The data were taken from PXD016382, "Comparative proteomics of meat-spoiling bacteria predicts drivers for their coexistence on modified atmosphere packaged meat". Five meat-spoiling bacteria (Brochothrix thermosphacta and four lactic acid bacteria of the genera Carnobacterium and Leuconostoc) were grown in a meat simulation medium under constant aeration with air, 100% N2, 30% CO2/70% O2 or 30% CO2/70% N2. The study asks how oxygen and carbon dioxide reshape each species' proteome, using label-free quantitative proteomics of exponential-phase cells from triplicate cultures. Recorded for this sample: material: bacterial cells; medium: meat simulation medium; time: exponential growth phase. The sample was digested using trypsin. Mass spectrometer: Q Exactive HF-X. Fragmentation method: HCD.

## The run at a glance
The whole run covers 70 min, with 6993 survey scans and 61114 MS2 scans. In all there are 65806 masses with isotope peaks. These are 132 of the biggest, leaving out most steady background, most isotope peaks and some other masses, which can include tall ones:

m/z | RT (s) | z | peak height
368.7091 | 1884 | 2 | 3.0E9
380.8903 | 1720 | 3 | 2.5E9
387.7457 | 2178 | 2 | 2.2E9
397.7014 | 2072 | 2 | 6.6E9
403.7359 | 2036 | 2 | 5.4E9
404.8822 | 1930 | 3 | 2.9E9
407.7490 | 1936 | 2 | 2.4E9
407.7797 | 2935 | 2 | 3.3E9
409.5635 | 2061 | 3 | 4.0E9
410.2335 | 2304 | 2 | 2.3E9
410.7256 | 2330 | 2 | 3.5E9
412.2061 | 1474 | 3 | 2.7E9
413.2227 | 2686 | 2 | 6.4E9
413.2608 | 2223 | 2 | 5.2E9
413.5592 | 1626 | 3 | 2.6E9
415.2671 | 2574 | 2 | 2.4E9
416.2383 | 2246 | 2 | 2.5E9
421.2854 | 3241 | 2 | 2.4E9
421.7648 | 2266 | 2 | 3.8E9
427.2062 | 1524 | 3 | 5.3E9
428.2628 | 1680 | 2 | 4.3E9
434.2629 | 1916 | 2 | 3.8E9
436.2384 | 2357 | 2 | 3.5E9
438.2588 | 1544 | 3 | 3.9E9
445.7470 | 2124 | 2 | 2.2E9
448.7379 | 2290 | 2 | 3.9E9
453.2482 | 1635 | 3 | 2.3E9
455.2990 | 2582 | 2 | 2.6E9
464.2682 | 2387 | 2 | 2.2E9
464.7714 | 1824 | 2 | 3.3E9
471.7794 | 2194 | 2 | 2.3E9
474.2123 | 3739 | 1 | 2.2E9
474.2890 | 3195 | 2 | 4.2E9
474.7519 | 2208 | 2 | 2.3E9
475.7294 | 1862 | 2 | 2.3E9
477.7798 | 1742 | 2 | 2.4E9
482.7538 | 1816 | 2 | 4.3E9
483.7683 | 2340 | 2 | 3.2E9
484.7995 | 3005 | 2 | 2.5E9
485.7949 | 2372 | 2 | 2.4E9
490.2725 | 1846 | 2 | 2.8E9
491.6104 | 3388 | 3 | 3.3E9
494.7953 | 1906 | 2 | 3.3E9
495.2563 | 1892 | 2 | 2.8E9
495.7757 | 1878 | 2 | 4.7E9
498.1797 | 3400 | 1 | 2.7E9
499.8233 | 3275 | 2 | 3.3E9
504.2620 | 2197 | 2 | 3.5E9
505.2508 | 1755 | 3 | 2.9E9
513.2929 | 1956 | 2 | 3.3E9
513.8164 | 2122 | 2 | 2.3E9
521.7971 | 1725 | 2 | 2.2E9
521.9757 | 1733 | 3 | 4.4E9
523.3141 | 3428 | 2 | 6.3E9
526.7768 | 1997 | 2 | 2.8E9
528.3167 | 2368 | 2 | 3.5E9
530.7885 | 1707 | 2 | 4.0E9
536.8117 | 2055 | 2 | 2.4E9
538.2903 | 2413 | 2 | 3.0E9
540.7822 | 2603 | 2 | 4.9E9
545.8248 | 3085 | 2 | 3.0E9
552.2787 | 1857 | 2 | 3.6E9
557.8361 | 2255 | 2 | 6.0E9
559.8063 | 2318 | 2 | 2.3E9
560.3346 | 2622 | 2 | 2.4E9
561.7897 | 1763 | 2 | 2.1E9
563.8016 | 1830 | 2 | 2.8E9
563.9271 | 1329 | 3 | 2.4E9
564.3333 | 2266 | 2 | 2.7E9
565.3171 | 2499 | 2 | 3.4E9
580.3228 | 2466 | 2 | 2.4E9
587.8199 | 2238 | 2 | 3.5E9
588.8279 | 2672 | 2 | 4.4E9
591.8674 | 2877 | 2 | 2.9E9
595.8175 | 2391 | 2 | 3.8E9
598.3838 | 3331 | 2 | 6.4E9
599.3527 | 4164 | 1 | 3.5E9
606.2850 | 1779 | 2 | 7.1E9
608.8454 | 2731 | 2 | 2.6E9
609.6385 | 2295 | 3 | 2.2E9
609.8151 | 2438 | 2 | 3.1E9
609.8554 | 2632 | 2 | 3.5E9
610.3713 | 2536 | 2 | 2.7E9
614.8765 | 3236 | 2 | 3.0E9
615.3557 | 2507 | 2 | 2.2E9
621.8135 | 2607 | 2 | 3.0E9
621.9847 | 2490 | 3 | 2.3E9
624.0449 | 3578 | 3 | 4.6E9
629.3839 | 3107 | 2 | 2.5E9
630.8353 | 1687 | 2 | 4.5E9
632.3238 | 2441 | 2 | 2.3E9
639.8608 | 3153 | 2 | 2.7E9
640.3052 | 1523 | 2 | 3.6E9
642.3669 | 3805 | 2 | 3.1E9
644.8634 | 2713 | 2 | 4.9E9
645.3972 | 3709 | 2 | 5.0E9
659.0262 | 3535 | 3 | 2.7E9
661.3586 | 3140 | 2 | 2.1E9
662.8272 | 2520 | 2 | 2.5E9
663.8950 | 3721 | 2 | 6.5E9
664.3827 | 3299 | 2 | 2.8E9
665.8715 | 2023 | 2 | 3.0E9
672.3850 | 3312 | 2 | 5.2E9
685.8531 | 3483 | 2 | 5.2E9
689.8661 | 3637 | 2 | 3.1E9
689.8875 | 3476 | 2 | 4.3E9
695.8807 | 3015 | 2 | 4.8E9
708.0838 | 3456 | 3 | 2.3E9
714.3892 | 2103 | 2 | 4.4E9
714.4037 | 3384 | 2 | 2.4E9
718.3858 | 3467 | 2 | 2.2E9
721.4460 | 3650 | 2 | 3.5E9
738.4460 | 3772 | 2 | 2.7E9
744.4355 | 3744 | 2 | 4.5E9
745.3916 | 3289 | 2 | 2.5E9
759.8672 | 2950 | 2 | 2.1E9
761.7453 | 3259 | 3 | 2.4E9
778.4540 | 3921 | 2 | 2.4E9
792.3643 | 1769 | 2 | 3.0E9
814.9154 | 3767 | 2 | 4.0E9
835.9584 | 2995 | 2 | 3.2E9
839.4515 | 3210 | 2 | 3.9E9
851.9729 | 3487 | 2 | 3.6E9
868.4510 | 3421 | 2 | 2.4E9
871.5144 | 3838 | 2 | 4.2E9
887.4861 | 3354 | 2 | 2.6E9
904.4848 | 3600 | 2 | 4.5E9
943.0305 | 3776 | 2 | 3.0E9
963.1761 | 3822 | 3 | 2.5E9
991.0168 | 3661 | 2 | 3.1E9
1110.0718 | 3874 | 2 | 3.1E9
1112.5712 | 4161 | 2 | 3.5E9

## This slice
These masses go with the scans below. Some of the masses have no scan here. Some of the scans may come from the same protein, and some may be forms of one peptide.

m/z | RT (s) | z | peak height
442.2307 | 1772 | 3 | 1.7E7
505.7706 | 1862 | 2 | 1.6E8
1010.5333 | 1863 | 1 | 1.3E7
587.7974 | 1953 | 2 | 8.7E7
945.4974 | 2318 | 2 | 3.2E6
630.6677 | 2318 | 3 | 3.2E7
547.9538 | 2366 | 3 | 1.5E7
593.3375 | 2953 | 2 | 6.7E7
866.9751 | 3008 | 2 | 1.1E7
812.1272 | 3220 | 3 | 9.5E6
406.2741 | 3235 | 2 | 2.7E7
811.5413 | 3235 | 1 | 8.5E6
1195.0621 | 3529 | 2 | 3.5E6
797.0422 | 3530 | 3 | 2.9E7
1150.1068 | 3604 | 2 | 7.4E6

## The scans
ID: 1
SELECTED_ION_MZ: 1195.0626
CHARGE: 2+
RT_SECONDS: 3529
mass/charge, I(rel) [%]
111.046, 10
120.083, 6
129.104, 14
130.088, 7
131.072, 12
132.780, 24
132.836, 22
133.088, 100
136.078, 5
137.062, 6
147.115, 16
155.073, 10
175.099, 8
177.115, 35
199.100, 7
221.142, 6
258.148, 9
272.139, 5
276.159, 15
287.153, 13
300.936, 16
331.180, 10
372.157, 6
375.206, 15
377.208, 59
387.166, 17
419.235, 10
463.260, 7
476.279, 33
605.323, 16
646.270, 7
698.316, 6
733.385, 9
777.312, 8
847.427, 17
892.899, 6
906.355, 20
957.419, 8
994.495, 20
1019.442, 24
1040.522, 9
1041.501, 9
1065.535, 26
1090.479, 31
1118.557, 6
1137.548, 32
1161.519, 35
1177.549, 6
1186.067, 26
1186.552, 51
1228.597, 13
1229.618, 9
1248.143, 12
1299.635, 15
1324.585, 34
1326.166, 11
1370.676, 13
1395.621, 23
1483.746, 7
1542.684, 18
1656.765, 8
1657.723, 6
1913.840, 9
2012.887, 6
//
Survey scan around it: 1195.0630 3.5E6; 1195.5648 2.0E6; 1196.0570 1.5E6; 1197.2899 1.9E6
Marked peaks:
mz,ion
147.115,y1
276.159,y2
377.208,y3
476.279,y4
605.323,y5
733.385,y6
847.427,y7
994.495,y8
1065.535,y9
1228.597,y10
1299.635,y11
1370.676,y12
1137.548,y19^2
272.139,b2
387.166,b3
646.270,b5
777.312,b6
906.355,b7
1019.442,b8
1090.479,b9
1161.519,b10
1324.585,b11
1395.621,b12
698.316,b12^2
1542.684,b13
892.899,b15^2
1913.840,b16
957.419,b16^2
129.104,y1-18
130.088,y1-17
258.148,y2-18
1186.552,precursor-17^2
372.157,int NQE
419.235,int LAAY
120.083,imm(F)
136.078,imm(Y)
Putative peptide: DRDQMMELAAYAFNQEVTEK - confident, 99%

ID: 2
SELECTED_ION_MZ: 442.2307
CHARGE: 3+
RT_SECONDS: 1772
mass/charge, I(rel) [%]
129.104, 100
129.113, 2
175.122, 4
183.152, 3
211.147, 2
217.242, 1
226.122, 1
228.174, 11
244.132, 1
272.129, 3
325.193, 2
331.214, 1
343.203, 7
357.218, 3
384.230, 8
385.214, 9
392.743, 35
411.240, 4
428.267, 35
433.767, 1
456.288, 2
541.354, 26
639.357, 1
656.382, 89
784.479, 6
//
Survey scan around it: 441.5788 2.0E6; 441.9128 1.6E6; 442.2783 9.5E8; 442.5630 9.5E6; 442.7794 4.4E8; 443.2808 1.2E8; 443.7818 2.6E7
Marked peaks: -
Putative peptide: no confident match

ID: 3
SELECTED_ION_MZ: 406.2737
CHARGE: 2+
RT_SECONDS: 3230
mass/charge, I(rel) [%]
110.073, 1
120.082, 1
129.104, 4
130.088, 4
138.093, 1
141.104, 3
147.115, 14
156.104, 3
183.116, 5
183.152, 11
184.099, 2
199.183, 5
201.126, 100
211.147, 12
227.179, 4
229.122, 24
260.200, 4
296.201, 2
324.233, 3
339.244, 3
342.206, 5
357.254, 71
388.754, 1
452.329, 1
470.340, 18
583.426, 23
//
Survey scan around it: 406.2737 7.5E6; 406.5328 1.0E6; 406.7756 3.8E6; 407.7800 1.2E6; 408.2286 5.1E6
Marked peaks:
mz,ion
147.115,y1
260.200,y2
357.254,y3
470.340,y4
583.426,y5
229.122,b2
342.206,b3
129.104,y1-18
130.088,y1-17
339.244,y3-18
452.329,y4-18
201.126,a2
183.152,int IP-28
199.183,int LL-28
211.147,int IP
227.179,int LL
324.233,int LIP
Putative peptide: DLLIPIK - confident, 99%

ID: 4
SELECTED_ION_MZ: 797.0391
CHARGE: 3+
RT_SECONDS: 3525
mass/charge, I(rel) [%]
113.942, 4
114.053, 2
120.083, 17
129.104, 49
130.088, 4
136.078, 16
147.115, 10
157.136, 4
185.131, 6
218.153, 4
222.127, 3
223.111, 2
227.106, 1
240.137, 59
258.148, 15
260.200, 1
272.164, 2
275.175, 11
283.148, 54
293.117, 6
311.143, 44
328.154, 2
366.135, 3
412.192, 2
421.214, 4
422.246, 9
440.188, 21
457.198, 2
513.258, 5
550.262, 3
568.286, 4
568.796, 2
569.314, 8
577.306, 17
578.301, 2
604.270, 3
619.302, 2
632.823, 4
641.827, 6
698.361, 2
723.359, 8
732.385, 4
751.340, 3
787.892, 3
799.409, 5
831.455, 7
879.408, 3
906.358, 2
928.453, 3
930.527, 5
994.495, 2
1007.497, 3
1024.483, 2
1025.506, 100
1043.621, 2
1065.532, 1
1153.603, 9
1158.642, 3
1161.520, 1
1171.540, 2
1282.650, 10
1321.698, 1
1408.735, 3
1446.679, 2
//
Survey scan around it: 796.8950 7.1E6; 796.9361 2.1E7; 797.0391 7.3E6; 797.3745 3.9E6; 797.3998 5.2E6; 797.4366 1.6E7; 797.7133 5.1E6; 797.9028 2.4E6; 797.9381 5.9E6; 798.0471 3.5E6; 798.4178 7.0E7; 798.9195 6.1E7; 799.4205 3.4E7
Same neutral mass as scan 1, at another charge and at about the same time. Recurring here: that scan's b7, b10, y1, y8 and y9.
Marked peaks:
mz,ion
147.115,y1
994.495,y8
1065.532,y9
906.358,b7
1161.520,b10
129.104,y1-18
130.088,y1-17
258.148,y2-18
120.083,imm(F)
136.078,imm(Y)
Putative peptide: DRDQMMELAAYAFNQEVTEK - fairly confident, 90%
Another precursor seems to contribute: IASYDLVVLEDDLK [z=2] - b2 185.131, y2 260.200, b3 272.164, b5 550.262, y5 619.302, y6 732.385, y7 831.455, y8 930.527, y10 1158.642, y11 1321.698, y12 1408.735

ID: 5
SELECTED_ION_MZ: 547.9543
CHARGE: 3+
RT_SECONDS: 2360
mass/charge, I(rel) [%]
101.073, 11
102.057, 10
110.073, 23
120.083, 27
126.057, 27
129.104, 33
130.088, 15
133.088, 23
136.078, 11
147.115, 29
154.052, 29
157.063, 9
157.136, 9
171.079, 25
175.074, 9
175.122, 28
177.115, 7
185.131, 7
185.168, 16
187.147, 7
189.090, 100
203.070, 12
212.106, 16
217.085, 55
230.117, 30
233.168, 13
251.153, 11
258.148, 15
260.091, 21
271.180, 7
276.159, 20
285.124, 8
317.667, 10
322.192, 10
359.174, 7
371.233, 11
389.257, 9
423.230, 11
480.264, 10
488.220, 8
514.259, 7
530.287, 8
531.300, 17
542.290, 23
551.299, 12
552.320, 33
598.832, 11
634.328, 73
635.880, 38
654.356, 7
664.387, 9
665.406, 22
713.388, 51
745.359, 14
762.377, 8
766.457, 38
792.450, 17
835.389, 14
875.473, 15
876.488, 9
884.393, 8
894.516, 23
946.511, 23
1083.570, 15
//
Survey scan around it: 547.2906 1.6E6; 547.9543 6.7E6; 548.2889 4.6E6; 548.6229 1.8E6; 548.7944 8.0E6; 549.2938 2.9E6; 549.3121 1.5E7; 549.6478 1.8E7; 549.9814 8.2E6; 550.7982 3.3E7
Marked peaks:
mz,ion
147.115,y1
276.159,y2
423.230,y3
634.328,y5
317.667,y5^2
875.473,y7
946.511,y8
1083.570,y9
542.290,y9^2
598.832,y10^2
713.388,y12^2
217.085,b2
129.104,y1-18
130.088,y1-17
258.148,y2-18
745.359,y6-17
189.090,a2
157.136,int AL-28
185.131,int AL
212.106,int PN
230.117,int TQ
251.153,int LH
322.192,int LHA
359.174,int PNF
480.264,int TQLH
488.220,int PNFE
101.073,imm(Q)
102.057,imm(E)
110.073,imm(H)
120.083,imm(F)
Putative peptide: SETQLHALQPNFEK - confident, 99%
Another precursor seems to contribute: SDGATLYITR [z=2] - y1 175.122, b2 203.070, b3 260.091, y3 389.257, y4 552.320, y5 665.406, y6 766.457, y8 894.516

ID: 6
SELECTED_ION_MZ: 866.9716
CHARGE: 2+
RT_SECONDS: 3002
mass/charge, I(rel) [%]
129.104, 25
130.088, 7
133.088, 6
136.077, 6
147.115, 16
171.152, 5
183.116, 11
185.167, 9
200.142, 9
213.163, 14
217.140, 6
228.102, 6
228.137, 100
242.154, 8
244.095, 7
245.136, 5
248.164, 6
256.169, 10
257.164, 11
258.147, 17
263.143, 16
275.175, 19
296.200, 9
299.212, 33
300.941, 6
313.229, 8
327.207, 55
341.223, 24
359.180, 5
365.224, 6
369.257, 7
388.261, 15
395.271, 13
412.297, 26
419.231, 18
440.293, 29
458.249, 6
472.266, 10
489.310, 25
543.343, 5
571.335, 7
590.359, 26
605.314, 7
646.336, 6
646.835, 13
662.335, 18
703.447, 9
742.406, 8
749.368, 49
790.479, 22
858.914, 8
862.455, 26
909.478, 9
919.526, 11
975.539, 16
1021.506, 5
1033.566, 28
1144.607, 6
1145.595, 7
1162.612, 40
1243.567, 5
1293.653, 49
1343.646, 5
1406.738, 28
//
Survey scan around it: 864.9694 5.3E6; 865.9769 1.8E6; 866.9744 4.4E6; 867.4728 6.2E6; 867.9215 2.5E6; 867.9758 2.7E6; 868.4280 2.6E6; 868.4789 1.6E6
Marked peaks:
mz,ion
147.115,y1
275.175,y2
388.261,y3
489.310,y4
590.359,y5
703.447,y6
790.479,y7
919.526,y8
1033.566,y9
1162.612,y10
1293.653,y11
1406.738,y12
228.137,b3
327.207,b4
440.293,b5
571.335,b6
129.104,y1-18
130.088,y1-17
257.164,y2-18
258.147,y2-17
1144.607,y10-18
1145.595,y10-17
200.142,a3
299.212,a4
412.297,a5
543.343,a6
185.167,int VL-28
213.163,int VL
217.140,int LM-28
242.154,int IQ
244.095,int EN
245.136,int LM
256.169,int GVV
369.257,int GVVL
Putative peptide: AGVVLMENESLTTIQK - confident, 99%

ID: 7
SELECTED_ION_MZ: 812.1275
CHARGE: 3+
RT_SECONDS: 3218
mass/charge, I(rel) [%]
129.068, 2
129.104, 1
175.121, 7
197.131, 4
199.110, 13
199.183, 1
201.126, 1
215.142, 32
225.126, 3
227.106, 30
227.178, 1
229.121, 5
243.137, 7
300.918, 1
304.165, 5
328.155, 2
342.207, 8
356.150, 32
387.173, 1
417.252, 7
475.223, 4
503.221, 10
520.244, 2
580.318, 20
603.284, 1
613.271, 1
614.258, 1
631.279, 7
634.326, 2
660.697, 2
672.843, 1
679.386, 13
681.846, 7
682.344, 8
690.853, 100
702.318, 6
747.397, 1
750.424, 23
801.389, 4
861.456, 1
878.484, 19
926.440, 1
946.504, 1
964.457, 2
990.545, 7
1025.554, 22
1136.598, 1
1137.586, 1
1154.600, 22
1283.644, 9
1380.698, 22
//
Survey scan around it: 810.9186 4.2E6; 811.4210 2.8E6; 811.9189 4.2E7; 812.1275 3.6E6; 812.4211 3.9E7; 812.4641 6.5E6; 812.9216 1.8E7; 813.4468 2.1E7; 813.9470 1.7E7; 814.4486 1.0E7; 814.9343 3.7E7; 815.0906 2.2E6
Marked peaks:
mz,ion
634.326,y5
946.504,y8
990.545,y17^2
229.121,b2
342.207,b3
129.104,y1-18
520.244,y4-17
201.126,a2
Putative peptide: DLLIPIKSETQLHALQPNFEK - fairly confident, 90%

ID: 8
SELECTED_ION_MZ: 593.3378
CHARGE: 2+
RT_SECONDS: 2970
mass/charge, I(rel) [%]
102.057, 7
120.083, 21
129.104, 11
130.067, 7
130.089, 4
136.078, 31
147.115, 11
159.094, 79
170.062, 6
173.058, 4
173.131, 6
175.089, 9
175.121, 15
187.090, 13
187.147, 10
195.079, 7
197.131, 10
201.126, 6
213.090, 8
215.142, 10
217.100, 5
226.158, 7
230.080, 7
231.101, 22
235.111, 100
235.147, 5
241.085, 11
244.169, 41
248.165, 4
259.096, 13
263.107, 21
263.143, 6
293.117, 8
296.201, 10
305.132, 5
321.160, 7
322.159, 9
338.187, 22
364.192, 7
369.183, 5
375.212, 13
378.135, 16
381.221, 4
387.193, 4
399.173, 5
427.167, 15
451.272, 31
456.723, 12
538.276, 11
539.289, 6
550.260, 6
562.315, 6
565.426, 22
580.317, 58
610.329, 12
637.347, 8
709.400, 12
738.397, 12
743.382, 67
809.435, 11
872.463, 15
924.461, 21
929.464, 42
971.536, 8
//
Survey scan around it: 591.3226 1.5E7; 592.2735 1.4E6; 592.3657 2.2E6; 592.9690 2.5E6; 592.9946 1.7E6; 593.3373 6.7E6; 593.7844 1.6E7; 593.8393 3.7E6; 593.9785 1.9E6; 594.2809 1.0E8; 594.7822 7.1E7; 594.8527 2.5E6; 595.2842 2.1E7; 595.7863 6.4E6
Marked peaks:
mz,ion
147.115,y1
381.221,y3
539.289,y5
610.329,y6
709.400,y7
872.463,y8
971.536,y9
215.142,b2
129.104,y1-18
130.089,y1-17
364.192,y3-17
197.131,b2-18
296.201,b3-18
187.147,a2
120.083,imm(F)
136.078,imm(Y)
Putative peptide: LTVYVASAFSK - confident, 99%
Another precursor seems to contribute: DFDATVYMPK [z=2] - y2 244.169, b2 263.107, y3 375.212, b3 378.135, y4 538.276, y5 637.347, y6 738.397, y7 809.435, y8 924.461

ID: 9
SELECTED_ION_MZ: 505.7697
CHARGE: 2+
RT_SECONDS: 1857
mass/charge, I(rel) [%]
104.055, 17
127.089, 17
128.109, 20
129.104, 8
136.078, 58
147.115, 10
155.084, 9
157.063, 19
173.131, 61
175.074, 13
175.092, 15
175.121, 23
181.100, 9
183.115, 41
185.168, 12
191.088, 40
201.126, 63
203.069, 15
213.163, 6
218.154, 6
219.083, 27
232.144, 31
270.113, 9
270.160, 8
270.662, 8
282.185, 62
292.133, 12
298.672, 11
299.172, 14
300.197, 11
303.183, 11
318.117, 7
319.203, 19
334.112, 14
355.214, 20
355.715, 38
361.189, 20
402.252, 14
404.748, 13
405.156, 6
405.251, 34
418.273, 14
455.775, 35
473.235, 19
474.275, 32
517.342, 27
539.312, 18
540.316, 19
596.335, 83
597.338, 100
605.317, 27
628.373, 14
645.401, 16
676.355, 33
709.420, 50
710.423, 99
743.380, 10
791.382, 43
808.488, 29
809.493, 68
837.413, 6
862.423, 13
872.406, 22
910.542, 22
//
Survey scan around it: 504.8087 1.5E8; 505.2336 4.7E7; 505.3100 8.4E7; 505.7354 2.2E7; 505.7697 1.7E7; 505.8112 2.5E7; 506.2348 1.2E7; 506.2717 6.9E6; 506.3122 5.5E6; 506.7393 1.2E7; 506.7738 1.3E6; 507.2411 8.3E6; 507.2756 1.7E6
Marked peaks:
mz,ion
147.115,y1
218.154,y2
319.203,y3
418.273,y4
517.342,y5
645.401,y6
203.069,b2
129.104,y1-18
201.126,y2-17
628.373,y6-17
175.074,a2
136.078,imm(Y)
Putative peptide: SDYQVVTAK - confident, 99%
Another precursor seems to contribute: M[+15.9949]ADAMIEGR [z=2] - y1 175.121, b2 219.083, y2 232.144, b3 334.112, y3 361.189, y4 474.275, y5 605.317, y6 676.355, y7 791.382, y8 862.423

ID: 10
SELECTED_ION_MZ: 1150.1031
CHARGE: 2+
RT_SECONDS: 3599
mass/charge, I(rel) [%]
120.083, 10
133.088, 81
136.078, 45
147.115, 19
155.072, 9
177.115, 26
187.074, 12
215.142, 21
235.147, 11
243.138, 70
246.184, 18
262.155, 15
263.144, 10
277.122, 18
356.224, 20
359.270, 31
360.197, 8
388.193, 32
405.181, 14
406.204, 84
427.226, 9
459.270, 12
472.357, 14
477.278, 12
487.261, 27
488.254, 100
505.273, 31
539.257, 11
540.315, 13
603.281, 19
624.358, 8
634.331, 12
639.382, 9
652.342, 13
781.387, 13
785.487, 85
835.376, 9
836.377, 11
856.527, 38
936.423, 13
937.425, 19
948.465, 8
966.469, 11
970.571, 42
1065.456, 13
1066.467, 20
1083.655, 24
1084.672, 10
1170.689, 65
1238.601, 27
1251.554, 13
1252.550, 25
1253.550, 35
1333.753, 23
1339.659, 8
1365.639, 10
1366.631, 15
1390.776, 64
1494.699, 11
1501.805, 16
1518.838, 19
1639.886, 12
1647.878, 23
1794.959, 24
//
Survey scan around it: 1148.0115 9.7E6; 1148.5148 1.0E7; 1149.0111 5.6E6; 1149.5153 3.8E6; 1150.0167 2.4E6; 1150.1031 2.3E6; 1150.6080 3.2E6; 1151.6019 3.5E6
Marked peaks:
mz,ion
147.115,y1
246.184,y2
359.270,y3
472.357,y4
785.487,y7
856.527,y8
970.571,y9
1083.655,y10
1170.689,y11
1333.753,y12
1390.776,y13
1518.838,y14
1647.878,y15
1794.959,y16
243.138,b2
406.204,b3
505.273,b4
652.342,b5
781.387,b6
966.469,b8
1501.805,y14-17
388.193,b3-18
487.261,b4-18
634.331,b5-18
948.465,b8-18
215.142,a2
477.278,a4
235.147,int YV-28
263.144,int YV
277.122,int FE
356.224,int EIL
405.181,int FEQ
427.226,int PSEI
539.257,int YVFE
639.382,int PSEILV
120.083,imm(F)
136.078,imm(Y)
Putative peptide: ELYVFEQGYSLNAPSEILVK - fairly confident, 90%

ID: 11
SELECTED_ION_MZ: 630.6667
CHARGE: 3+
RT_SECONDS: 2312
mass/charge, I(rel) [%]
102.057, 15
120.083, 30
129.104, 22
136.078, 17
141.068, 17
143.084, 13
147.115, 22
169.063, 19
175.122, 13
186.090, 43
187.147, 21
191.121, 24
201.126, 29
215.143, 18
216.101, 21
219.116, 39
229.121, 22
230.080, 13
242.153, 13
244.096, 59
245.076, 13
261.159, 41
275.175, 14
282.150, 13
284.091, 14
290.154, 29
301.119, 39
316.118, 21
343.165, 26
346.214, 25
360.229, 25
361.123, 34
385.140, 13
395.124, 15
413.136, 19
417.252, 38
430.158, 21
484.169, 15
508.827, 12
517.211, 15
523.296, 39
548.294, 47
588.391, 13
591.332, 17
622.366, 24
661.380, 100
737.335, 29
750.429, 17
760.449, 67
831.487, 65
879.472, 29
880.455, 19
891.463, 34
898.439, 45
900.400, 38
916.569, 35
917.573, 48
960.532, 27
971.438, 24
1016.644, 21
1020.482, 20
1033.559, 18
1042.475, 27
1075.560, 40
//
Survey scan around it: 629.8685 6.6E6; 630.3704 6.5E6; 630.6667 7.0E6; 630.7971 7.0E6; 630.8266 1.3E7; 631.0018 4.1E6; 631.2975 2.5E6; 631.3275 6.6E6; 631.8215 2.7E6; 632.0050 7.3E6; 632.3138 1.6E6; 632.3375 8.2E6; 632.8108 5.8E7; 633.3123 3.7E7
Marked peaks:
mz,ion
147.115,y1
261.159,y3
360.229,y4
523.296,y5
622.366,y6
750.429,y7
879.472,y8
215.143,b2
898.439,b8
129.104,y1-18
187.147,a2
102.057,imm(E)
136.078,imm(Y)
Putative peptide: LTTTHTNEIEQVYVGGK - confident, 99%
Another precursor seems to contribute: ANDEAVLMAAQK [z=2] - b2 186.090, y2 275.175, b3 301.119, y3 346.214, y4 417.252, y5 548.294, y6 661.380, y7 760.449, y8 831.487, y9 960.532, y10 1075.560

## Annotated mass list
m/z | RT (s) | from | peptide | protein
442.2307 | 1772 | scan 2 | unassigned | -
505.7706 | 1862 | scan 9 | SDYQVVTAK | N-acetyltransferase domain-containing protein (A0A7Z8G5A2)
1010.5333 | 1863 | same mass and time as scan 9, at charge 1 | SDYQVVTAK | N-acetyltransferase domain-containing protein (A0A7Z8G5A2)
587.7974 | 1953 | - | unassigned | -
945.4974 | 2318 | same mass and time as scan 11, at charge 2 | LTTTHTNEIEQVYVGGK | Phenazine biosynthesis protein PhzF (A0A7Z8D049)
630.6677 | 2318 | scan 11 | LTTTHTNEIEQVYVGGK | Phenazine biosynthesis protein PhzF (A0A7Z8D049)
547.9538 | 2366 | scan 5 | SETQLHALQPNFEK | Phenazine biosynthesis protein PhzF (A0A7Z8D049)
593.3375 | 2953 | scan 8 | LTVYVASAFSK | Phenazine biosynthesis protein PhzF (A0A7Z8D049)
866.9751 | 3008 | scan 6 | AGVVLMENESLTTIQK | Phenazine biosynthesis protein PhzF (A0A7Z8D049)
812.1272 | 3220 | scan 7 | DLLIPIKSETQLHALQPNFEK | Phenazine biosynthesis protein PhzF (A0A7Z8D049)
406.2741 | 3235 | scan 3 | DLLIPIK | Phenazine biosynthesis protein PhzF (A0A7Z8D049)
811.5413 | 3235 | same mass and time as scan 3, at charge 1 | DLLIPIK | Phenazine biosynthesis protein PhzF (A0A7Z8D049)
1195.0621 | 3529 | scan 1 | DRDQMMELAAYAFNQEVTEK | N-acetyltransferase domain-containing protein (A0A7Z8G5A2)
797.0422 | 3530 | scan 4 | DRDQMMELAAYAFNQEVTEK | N-acetyltransferase domain-containing protein (A0A7Z8G5A2)
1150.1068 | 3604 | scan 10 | ELYVFEQGYSLNAPSEILVK | Phenazine biosynthesis protein PhzF (A0A7Z8D049)

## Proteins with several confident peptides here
- Scans 1, 4 and 9: 2 peptides of N-acetyltransferase domain-containing protein (CKN69_01220, A0A7Z8G5A2). These scans cover residues 2-30 of its 394 residues.
- Scans 3, 5, 6, 7, 8, 10 and 11: 7 peptides of Phenazine biosynthesis protein PhzF (CKN69_03265, A0A7Z8D049). These scans cover residues 3-13, 21-36, 155-175 and 235-271 of its 282 residues.